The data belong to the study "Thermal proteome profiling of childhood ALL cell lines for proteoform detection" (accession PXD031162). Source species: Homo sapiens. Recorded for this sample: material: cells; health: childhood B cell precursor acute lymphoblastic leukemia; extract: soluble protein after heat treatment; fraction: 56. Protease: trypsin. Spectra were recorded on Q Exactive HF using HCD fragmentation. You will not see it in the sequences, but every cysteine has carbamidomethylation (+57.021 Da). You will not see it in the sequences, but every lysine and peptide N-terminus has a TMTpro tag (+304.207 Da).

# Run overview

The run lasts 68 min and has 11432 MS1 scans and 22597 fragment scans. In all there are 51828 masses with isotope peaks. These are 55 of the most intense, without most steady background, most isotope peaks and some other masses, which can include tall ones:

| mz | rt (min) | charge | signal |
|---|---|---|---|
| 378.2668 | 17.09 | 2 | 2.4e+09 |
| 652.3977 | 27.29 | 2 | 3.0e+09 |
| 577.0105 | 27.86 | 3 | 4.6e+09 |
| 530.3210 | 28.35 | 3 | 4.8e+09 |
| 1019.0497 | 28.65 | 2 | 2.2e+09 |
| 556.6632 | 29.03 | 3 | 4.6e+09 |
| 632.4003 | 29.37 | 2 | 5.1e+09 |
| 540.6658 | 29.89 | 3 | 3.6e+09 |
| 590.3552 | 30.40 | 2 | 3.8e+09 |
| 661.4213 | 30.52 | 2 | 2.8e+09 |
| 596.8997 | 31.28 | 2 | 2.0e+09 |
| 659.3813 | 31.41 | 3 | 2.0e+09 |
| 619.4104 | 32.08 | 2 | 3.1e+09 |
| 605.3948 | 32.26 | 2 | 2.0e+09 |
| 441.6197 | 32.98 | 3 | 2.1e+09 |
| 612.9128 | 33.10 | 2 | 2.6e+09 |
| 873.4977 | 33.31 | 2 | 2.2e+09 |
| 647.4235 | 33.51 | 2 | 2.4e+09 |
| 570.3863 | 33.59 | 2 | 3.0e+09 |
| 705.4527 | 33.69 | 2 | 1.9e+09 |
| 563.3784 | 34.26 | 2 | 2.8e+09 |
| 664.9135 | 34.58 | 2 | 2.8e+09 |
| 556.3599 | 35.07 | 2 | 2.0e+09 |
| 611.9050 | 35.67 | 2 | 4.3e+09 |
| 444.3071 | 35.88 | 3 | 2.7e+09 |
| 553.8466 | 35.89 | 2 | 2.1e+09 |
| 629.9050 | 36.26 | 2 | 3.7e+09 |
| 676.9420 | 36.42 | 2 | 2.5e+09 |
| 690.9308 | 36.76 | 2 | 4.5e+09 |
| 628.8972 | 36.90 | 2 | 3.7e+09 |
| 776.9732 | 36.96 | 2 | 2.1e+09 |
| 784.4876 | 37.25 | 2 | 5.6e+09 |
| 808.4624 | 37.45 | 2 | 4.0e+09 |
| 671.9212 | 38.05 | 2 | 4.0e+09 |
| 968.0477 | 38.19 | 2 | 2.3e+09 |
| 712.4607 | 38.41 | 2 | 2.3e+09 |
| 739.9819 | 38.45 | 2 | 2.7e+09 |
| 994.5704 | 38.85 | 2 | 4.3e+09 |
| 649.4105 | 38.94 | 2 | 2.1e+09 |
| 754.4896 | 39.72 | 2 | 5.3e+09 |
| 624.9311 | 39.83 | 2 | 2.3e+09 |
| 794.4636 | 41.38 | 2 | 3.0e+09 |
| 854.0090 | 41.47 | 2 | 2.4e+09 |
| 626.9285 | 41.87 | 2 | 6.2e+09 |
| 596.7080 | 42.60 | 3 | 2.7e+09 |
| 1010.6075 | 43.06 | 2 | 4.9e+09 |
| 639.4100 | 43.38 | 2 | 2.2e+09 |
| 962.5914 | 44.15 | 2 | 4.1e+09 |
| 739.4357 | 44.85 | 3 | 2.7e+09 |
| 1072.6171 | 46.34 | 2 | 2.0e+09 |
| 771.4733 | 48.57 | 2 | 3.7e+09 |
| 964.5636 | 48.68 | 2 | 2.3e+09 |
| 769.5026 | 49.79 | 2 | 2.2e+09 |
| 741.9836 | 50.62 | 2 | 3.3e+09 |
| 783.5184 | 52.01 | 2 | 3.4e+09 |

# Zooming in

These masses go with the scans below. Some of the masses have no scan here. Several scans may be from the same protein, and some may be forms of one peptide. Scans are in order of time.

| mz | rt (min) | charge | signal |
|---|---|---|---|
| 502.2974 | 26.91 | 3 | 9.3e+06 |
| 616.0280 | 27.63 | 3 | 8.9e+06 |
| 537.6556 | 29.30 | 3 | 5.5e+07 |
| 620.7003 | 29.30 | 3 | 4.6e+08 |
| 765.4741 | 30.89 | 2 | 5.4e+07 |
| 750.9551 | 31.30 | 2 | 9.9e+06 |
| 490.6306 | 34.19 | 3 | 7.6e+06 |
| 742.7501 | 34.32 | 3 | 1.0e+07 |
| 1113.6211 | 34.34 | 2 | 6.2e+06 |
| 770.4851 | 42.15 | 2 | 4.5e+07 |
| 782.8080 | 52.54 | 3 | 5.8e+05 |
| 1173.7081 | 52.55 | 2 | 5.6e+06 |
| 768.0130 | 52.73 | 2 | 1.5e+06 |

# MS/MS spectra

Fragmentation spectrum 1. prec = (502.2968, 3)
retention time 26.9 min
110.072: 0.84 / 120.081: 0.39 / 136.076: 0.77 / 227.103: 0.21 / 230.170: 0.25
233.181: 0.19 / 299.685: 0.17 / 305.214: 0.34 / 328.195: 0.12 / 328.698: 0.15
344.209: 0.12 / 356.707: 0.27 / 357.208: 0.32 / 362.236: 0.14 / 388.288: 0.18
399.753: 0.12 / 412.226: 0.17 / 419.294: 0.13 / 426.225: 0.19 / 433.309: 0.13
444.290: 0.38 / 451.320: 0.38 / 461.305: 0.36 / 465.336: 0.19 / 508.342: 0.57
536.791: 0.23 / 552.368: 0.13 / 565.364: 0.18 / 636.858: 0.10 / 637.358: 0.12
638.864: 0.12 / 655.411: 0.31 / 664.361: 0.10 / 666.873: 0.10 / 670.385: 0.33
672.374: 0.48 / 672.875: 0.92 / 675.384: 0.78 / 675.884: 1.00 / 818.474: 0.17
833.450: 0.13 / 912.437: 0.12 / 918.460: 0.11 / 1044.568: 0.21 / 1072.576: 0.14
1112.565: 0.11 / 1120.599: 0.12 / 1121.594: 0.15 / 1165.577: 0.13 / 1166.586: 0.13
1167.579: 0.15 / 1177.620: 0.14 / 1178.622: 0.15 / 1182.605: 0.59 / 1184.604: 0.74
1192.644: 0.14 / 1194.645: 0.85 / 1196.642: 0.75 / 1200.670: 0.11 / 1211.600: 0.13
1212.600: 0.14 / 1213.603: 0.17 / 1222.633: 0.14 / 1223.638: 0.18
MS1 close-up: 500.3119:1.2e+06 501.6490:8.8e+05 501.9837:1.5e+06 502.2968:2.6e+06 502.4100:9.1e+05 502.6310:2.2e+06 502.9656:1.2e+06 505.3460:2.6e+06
Proposed peptide: RPEYFGK (probable, 90%)
Protein: CCR4-NOT transcription complex subunit 4 (CNOT4, O95628)
Peak assignments: 120.081 is imm(F), 136.076 is imm(Y), 305.214 is cleaved tag, 344.209 is b3(2+), 433.309 is y1-H2O, 451.320 is y1, 508.342 is y2, 655.411 is y3, 670.385 is b3-NH3, 818.474 is y4, 833.450 is b4-NH3, 1044.568 is y6

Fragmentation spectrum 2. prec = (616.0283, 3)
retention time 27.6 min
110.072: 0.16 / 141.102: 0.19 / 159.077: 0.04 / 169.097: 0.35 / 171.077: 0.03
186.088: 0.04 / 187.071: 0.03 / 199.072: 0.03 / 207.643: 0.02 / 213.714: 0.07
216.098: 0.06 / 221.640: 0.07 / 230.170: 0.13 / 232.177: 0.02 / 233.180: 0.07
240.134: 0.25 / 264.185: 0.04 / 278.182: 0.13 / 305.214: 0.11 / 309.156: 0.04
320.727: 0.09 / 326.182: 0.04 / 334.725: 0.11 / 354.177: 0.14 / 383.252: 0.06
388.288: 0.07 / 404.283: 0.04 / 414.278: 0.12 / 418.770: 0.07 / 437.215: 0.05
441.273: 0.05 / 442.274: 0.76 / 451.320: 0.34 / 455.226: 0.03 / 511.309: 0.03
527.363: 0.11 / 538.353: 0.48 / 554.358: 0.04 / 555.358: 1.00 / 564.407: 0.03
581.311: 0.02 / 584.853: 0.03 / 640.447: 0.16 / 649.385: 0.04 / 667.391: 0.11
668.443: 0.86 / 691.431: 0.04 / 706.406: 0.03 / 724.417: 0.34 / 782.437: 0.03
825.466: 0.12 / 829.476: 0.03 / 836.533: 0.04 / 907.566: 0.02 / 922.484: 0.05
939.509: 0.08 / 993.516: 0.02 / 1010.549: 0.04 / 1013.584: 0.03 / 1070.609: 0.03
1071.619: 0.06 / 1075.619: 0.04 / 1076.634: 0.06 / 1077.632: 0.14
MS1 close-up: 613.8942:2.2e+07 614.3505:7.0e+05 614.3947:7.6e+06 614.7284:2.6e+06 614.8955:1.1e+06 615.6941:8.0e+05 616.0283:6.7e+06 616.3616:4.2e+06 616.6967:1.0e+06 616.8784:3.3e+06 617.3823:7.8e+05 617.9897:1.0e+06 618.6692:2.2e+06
Proposed peptide: HLIPAANTGESK (confident, 99%)
Protein: 14-3-3 protein epsilon (YWHAE, P62258)
Peak assignments: 110.072 is imm(H), 141.102 is int. PA-CO, 159.077 is int. TG, 169.097 is int. PA, 186.088 is int. AN, 187.071 is int. GE, 216.098 is int. NT, 221.640 is b1(2+), 240.134 is int. PAA, 278.182 is b2(2+), 305.214 is cleaved tag, 334.725 is b3(2+), 354.177 is int. PAAN, 383.252 is b4(2+), 414.278 is a1, 418.770 is b5(2+), 442.274 is b1, 451.320 is y1, 455.226 is int. PAANT, 511.309 is b7(2+), 527.363 is a2, 538.353 is y2, 555.358 is b2, 581.311 is y9-NH3(2+), 640.447 is a3, 649.385 is y3-H2O, 667.391 is y3, 668.443 is b3, 706.406 is y4-H2O, 724.417 is y4, 825.466 is y5, 836.533 is b5, 907.566 is b6, 922.484 is y6-NH3, 939.509 is y6, 993.516 is y7-NH3, 1010.549 is y7

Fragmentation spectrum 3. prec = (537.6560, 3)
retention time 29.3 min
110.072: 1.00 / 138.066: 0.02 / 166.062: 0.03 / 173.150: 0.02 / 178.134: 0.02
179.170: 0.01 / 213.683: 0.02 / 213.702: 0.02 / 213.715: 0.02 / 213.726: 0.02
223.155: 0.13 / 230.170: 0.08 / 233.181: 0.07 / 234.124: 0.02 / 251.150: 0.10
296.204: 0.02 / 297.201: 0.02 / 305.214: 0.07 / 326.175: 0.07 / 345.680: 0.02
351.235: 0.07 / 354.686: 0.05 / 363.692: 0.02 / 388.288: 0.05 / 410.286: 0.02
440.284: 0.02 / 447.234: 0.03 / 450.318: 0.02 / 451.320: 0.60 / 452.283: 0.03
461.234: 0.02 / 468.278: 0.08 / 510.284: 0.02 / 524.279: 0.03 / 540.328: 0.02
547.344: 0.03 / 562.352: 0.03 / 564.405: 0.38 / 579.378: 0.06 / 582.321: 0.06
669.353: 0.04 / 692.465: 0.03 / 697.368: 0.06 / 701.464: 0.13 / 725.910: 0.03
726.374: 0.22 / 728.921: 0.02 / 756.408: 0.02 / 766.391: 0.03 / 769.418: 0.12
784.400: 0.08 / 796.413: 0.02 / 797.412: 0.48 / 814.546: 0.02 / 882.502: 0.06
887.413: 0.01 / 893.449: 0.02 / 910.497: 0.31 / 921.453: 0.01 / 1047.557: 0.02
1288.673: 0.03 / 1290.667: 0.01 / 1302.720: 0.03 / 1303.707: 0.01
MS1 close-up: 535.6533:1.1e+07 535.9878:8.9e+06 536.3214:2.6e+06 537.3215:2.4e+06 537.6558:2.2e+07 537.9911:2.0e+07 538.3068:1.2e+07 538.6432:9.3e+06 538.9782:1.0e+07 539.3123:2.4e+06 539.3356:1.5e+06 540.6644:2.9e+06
Proposed peptide: YNSGALHIK (confident, 99%)
Protein: Tyrosyl-DNA phosphodiesterase 1 (TDP1, Q9NUW8)
Peak assignments: 110.072 is imm(H), 223.155 is int. LH-CO, 251.150 is int. LH, 305.214 is cleaved tag, 351.235 is y3(2+), 440.284 is a1, 451.320 is y1, 468.278 is b1, 524.279 is b7(2+), 564.405 is y2, 582.321 is b2, 669.353 is b3, 701.464 is y3, 726.374 is b4, 769.418 is a5, 797.412 is b5, 814.546 is y4, 882.502 is a6, 910.497 is b6, 1047.557 is b7

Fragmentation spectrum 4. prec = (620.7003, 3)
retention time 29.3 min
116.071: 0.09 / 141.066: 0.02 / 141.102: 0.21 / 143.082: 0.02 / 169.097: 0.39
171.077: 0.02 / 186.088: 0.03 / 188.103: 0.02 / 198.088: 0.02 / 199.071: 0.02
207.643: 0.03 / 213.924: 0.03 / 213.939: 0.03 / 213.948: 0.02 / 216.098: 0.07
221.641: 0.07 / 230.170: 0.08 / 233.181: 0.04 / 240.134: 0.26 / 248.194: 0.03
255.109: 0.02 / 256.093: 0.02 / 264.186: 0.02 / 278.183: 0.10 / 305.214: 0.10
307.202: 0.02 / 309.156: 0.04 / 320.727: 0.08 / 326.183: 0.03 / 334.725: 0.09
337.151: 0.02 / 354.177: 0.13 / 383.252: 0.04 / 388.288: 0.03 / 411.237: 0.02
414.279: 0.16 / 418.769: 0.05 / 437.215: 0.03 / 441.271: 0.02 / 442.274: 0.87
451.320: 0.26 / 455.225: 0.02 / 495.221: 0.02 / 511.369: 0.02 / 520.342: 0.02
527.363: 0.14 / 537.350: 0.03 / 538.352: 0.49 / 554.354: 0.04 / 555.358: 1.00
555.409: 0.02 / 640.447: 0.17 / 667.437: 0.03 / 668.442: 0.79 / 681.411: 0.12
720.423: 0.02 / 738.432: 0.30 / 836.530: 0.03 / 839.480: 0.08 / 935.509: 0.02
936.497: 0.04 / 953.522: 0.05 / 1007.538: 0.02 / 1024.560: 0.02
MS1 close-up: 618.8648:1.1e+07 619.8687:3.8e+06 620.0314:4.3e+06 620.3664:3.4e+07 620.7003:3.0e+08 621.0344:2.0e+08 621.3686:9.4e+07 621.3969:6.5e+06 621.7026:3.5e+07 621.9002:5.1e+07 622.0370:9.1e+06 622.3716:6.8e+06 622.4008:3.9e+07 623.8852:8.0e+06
Against scan 2, the neutral mass is about 14.02 Da heavier. The peaks in common include scan 2's b2(2+), b3, b3(2+), b4(2+), b5, b5(2+), y1 and y2. Shifted by that mass: scan 2's y3 to 681.411, y4 to 738.432, y5 to 839.480, y6 to 953.522, y7 to 1024.560.
Proposed peptide: HLIPAANTGE[Methyl]SK (probable, 90%)
Protein: 14-3-3 protein epsilon (YWHAE, P62258)
Peak assignments: 141.102 is int. PA-CO, 143.082 is int. AA, 169.097 is int. PA, 186.088 is int. AN, 188.103 is int. NT-CO, 198.088 is int. NT-H2O, 216.098 is int. NT, 221.641 is b1(2+), 240.134 is int. PAA, 278.183 is b2(2+), 305.214 is cleaved tag, 334.725 is b3(2+), 354.177 is int. PAAN, 383.252 is b4(2+), 411.237 is y5-H2O(2+), 414.279 is a1, 418.769 is b5(2+), 442.274 is b1, 451.320 is y1, 455.225 is int. PAANT, 520.342 is y2-H2O, 527.363 is a2, 537.350 is b2-H2O, 538.352 is y2, 555.358 is b2, 640.447 is a3, 668.442 is b3, 681.411 is y3, 720.423 is y4-H2O, 738.432 is y4, 836.530 is b5, 839.480 is y5, 935.509 is y6-H2O, 936.497 is y6-NH3, 953.522 is y6, 1007.538 is y7-NH3, 1024.560 is y7

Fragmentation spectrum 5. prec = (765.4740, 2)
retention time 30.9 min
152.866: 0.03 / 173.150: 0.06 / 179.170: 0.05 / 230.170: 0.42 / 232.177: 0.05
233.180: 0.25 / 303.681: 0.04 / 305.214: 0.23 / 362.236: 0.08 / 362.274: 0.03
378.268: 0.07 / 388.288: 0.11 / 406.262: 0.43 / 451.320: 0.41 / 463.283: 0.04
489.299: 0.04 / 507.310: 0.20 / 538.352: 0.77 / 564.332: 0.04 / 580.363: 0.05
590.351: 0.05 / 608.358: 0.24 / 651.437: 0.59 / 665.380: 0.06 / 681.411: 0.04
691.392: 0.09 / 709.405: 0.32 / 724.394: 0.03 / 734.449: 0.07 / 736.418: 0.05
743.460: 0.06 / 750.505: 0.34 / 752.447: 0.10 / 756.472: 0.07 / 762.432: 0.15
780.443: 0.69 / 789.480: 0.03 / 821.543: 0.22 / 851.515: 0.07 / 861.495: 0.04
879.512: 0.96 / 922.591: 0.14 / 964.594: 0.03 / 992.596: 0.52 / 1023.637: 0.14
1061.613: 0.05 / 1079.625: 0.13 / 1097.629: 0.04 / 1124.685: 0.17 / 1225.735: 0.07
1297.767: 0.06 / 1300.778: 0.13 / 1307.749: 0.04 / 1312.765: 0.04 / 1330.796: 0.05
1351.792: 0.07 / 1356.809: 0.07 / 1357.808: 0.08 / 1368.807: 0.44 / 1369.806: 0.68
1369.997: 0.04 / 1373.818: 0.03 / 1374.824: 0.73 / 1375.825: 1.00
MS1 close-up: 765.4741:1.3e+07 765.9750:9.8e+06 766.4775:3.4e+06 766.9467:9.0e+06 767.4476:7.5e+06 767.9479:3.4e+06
Proposed peptide: TTTTAVISK (confident, 99%)
Protein: Diphosphomevalonate decarboxylase (MVD, P53602)
Peak assignments: 305.214 is cleaved tag, 378.268 is a1, 406.262 is b1, 451.320 is y1, 489.299 is b2-H2O, 507.310 is b2, 538.352 is y2, 580.363 is a3, 590.351 is b3-H2O, 608.358 is b3, 651.437 is y3, 681.411 is a4, 691.392 is b4-H2O, 709.405 is b4, 750.505 is y4, 752.447 is a5, 756.472 is precursor-H2O(2+), 762.432 is b5-H2O, 780.443 is b5, 821.543 is y5, 851.515 is a6, 861.495 is b6-H2O, 879.512 is b6, 922.591 is y6, 964.594 is a7, 992.596 is b7, 1023.637 is y7, 1061.613 is b8-H2O, 1079.625 is b8, 1124.685 is y8

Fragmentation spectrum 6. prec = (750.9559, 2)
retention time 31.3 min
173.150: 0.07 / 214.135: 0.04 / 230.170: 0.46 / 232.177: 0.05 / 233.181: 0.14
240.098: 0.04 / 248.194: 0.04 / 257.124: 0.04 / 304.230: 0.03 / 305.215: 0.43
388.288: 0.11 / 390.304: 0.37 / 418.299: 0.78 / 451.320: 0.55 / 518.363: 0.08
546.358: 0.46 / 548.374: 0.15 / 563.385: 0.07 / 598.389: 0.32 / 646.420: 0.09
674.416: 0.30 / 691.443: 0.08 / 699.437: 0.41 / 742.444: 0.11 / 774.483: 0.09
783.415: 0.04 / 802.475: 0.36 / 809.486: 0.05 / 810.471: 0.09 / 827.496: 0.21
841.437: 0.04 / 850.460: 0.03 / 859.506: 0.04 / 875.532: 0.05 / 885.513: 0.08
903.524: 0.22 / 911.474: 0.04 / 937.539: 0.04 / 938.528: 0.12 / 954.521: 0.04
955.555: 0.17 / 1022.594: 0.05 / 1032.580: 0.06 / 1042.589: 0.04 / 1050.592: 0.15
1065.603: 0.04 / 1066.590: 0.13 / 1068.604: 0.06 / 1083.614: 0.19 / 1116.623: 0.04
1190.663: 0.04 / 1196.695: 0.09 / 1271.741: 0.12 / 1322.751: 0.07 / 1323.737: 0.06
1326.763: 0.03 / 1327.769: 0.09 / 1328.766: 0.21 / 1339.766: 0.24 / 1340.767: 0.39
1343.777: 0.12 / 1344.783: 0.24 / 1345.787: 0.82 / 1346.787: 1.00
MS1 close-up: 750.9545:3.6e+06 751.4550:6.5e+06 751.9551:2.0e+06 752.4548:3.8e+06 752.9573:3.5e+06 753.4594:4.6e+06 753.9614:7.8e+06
Proposed peptide: LQQQTFK (confident, 99%)
Protein: UV excision repair protein RAD23 homolog A (RAD23A, P54725) (or a close relative)
Peak assignments: 257.124 is int. QQ, 305.215 is cleaved tag, 390.304 is a1, 418.299 is b1, 451.320 is y1, 518.363 is a2, 546.358 is b2, 598.389 is y2, 646.420 is a3, 674.416 is b3, 699.437 is y3, 742.444 is precursor-NH3(2+), 774.483 is a4, 802.475 is b4, 809.486 is y4-H2O, 810.471 is y4-NH3, 827.496 is y4, 875.532 is a5, 885.513 is b5-H2O, 903.524 is b5, 937.539 is y5-H2O, 938.528 is y5-NH3, 955.555 is y5, 1022.594 is a6, 1032.580 is b6-H2O, 1050.592 is b6, 1065.603 is y6-H2O, 1066.590 is y6-NH3, 1083.614 is y6

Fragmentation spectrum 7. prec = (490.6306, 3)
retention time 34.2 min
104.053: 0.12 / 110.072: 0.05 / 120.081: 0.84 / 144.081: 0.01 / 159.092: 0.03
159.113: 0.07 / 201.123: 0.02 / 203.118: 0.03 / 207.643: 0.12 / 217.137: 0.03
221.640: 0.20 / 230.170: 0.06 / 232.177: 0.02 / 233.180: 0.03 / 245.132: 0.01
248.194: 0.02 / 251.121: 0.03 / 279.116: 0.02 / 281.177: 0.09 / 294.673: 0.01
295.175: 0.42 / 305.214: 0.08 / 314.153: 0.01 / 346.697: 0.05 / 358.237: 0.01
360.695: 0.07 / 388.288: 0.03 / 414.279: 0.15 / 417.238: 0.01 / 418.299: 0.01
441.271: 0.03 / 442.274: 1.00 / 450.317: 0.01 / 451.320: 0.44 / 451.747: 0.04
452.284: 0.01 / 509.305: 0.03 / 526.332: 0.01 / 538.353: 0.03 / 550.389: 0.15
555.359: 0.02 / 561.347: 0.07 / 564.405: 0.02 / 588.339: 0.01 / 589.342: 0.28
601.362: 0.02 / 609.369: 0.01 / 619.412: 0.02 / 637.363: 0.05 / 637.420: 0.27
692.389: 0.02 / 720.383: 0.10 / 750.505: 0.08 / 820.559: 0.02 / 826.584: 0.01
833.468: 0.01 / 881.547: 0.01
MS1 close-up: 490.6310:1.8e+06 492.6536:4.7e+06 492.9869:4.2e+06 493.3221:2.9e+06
Proposed peptide: HFMLSVK (confident, 99%)
Protein: Recombining binding protein suppressor of hairless (RBPJ, Q06330)
Peak assignments: 104.053 is imm(M), 110.072 is imm(H), 120.081 is imm(F), 201.123 is int. LS, 217.137 is int. ML-CO, 221.640 is b1(2+), 245.132 is int. ML, 251.121 is int. FM-CO, 279.116 is int. FM, 295.175 is b2(2+), 305.214 is cleaved tag, 360.695 is b3(2+), 414.279 is a1, 417.238 is b4(2+), 442.274 is b1, 451.320 is y1, 451.747 is b5-H2O(2+), 550.389 is y2, 561.347 is a2, 589.342 is b2, 619.412 is y3-H2O, 637.420 is y3, 692.389 is a3, 720.383 is b3, 750.505 is y4, 833.468 is b4, 881.547 is y5

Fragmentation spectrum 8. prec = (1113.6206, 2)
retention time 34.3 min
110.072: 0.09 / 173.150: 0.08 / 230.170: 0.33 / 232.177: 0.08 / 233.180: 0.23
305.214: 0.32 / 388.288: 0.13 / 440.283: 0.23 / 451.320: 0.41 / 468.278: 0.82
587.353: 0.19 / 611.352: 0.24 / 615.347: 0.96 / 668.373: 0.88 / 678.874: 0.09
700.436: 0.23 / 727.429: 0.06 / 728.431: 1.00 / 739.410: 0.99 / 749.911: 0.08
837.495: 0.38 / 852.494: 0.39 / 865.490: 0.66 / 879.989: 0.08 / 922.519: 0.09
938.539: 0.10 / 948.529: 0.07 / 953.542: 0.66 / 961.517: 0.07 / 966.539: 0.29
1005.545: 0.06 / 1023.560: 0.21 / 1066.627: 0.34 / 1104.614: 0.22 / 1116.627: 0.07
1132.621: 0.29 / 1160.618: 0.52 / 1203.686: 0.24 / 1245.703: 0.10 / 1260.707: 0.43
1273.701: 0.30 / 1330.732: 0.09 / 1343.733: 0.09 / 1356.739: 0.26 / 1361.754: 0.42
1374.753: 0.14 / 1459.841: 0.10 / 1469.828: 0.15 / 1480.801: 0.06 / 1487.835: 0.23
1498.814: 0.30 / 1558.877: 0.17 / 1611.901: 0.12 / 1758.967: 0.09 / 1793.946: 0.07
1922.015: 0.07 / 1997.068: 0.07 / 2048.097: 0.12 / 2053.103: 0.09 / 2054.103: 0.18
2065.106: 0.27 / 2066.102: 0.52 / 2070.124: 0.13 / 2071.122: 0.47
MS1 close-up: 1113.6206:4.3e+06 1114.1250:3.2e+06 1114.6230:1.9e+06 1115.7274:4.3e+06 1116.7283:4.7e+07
Proposed peptide: YFLHTGHLTIAGCK (confident, 99%)
Protein: Cysteine--tRNA ligase, cytoplasmic (CARS1, P49589)
Peak assignments: 110.072 is imm(H), 305.214 is cleaved tag, 440.283 is a1, 451.320 is y1, 468.278 is b1, 587.353 is a2, 611.352 is y2, 615.347 is b2, 668.373 is y3, 678.874 is b9-H2O(2+), 700.436 is a3, 728.431 is b3, 739.410 is y4, 749.911 is y11(2+), 837.495 is a4, 852.494 is y5, 865.490 is b4, 879.989 is y13(2+), 938.539 is a5, 948.529 is b5-H2O, 953.542 is y6, 966.539 is b5, 1005.545 is b6-H2O, 1023.560 is b6, 1066.627 is y7, 1104.614 is precursor-H2O(2+), 1132.621 is a7, 1160.618 is b7, 1203.686 is y8, 1245.703 is a8, 1260.707 is y9, 1273.701 is b8, 1343.733 is y10-H2O, 1356.739 is b9-H2O, 1361.754 is y10, 1374.753 is b9, 1459.841 is a10, 1469.828 is b10-H2O, 1480.801 is y11-H2O, 1487.835 is b10, 1498.814 is y11, 1558.877 is b11, 1611.901 is y12, 1758.967 is y13

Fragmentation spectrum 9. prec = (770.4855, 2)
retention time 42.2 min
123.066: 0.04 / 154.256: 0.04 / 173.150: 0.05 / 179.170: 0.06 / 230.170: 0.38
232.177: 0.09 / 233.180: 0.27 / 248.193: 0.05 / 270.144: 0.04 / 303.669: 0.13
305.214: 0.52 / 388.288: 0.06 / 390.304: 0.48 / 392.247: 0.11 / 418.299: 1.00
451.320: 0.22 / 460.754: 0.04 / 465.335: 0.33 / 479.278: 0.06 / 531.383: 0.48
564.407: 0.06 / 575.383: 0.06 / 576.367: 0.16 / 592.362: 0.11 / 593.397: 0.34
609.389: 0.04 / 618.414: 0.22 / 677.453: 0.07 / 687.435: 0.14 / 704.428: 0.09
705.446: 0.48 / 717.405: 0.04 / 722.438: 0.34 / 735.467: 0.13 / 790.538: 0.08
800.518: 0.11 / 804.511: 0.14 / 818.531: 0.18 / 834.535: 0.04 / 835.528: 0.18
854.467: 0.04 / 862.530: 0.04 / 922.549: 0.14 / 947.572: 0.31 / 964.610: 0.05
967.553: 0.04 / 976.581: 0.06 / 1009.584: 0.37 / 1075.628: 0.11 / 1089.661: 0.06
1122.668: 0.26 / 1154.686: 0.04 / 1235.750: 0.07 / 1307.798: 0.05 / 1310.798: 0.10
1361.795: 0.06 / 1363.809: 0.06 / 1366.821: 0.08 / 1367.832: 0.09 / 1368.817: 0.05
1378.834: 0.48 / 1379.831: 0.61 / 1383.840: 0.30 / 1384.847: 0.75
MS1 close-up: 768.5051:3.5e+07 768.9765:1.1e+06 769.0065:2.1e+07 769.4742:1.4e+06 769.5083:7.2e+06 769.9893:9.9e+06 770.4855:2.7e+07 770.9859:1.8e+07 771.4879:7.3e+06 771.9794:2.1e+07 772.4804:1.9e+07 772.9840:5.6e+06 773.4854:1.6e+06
Proposed peptide: unassigned

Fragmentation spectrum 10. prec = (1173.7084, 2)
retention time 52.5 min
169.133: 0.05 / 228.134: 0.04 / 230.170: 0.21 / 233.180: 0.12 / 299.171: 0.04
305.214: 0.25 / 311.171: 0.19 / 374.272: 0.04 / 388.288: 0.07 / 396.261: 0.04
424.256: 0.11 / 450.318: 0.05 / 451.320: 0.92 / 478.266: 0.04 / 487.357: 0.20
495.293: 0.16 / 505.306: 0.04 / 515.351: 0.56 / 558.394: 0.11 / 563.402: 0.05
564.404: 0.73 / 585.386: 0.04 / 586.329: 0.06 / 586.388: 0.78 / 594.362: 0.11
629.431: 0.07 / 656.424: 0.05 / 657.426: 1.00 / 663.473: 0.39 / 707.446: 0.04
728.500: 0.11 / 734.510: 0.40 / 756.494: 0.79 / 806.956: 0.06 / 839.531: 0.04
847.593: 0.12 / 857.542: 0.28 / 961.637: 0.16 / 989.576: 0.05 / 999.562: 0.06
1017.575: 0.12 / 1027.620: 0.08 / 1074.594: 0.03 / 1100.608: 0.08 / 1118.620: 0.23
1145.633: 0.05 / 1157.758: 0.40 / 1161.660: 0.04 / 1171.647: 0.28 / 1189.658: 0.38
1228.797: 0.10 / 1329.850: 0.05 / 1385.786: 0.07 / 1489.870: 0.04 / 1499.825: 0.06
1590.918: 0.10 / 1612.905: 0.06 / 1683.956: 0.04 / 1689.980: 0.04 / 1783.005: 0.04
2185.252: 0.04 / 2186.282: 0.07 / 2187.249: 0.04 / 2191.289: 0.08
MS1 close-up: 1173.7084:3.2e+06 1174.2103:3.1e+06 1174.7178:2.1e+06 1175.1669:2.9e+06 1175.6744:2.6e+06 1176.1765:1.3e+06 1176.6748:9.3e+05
Proposed peptide: PLAAVTCTAPVNIAVIK (confident, 99%)
Protein: Diphosphomevalonate decarboxylase (MVD, P53602)
Peak assignments: 228.134 is int. NI, 299.171 is int. NIA, 305.214 is cleaved tag, 311.171 is int. PVN, 374.272 is a1, 424.256 is int. PVNI, 451.320 is y1, 487.357 is a2, 495.293 is int. PVNIA, 515.351 is b2, 558.394 is a3, 564.404 is y2, 586.388 is b3, 594.362 is int. PVNIAV, 629.431 is a4, 656.424 is y10-H2O(2+), 657.426 is b4, 663.473 is y3, 728.500 is a5, 734.510 is y4, 756.494 is b5, 839.531 is b6-H2O, 847.593 is y5, 857.542 is b6, 961.637 is y6, 989.576 is a7, 999.562 is b7-H2O, 1017.575 is b7, 1100.608 is b8-H2O, 1118.620 is b8, 1157.758 is y8, 1161.660 is a9, 1171.647 is b9-H2O, 1189.658 is b9, 1228.797 is y9, 1329.850 is y10, 1385.786 is b11, 1489.870 is y11, 1499.825 is b12, 1590.918 is y12, 1612.905 is b13, 1683.956 is b14, 1689.980 is y13, 1783.005 is b15

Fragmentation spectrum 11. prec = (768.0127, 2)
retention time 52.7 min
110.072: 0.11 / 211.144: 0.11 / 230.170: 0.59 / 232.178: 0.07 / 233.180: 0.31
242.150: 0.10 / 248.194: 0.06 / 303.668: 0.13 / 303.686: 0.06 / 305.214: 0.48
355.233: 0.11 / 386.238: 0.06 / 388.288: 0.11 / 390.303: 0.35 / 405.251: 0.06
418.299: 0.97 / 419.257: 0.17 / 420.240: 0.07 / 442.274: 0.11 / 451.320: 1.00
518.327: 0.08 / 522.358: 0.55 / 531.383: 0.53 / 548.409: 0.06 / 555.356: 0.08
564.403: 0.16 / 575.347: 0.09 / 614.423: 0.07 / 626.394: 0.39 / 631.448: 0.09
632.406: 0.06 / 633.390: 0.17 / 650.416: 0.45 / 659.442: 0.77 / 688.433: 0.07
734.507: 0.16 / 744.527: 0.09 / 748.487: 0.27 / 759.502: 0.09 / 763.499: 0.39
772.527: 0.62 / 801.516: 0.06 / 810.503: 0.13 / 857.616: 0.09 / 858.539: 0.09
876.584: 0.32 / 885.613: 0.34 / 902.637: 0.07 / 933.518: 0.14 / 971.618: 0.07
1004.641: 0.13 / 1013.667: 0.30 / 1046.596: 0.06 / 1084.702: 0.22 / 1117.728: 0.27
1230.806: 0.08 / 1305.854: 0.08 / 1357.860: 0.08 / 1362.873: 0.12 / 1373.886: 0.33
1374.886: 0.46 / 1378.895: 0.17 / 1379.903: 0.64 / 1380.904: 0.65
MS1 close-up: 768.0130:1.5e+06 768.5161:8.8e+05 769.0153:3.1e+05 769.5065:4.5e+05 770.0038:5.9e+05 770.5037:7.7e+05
Proposed peptide: LLQLLQAK (confident, 99%)
Protein: DNA repair protein RAD51 homolog 4 (RAD51D, O75771)
Peak assignments: 242.150 is int. LQ, 305.214 is cleaved tag, 355.233 is int. LQL, 390.303 is a1, 418.299 is b1, 451.320 is y1, 522.358 is y2, 531.383 is b2, 631.448 is a3, 632.406 is y3-H2O, 633.390 is y3-NH3, 650.416 is y3, 659.442 is b3, 744.527 is a4, 759.502 is precursor-NH3(2+), 763.499 is y4, 772.527 is b4, 857.616 is a5, 876.584 is y5, 885.613 is b5, 1004.641 is y6, 1013.667 is b6, 1084.702 is b7, 1117.728 is y7

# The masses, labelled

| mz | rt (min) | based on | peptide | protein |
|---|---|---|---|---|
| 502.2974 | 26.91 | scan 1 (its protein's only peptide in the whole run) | RPEYFGK | CNOT4 (rests on one peptide) |
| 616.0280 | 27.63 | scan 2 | HLIPAANTGESK | YWHAE |
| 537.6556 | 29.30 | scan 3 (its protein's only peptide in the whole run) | YNSGALHIK | TDP1 (rests on one peptide) |
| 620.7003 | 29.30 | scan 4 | HLIPAANTGE[Methyl]SK | YWHAE |
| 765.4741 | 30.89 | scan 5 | TTTTAVISK | MVD |
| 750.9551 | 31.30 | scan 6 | LQQQTFK | RAD23A (or a close relative) |
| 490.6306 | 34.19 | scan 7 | HFMLSVK | RBPJ |
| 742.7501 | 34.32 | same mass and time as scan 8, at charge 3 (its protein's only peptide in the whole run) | YFLHTGHLTIAGCK | CARS1 (rests on one peptide) |
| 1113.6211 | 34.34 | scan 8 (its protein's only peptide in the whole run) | YFLHTGHLTIAGCK | CARS1 (rests on one peptide) |
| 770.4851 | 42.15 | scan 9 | unlabelled | - |
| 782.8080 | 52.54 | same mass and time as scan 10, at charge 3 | PLAAVTCTAPVNIAVIK | MVD |
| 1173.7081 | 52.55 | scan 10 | PLAAVTCTAPVNIAVIK | MVD |
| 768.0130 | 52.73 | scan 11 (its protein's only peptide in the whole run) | LLQLLQAK | RAD51D (rests on one peptide) |

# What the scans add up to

- Scans 5 and 10: 2 peptides of Diphosphomevalonate decarboxylase (MVD, P53602). These scans cover residues 6-22 and 50-58 of its 400 residues.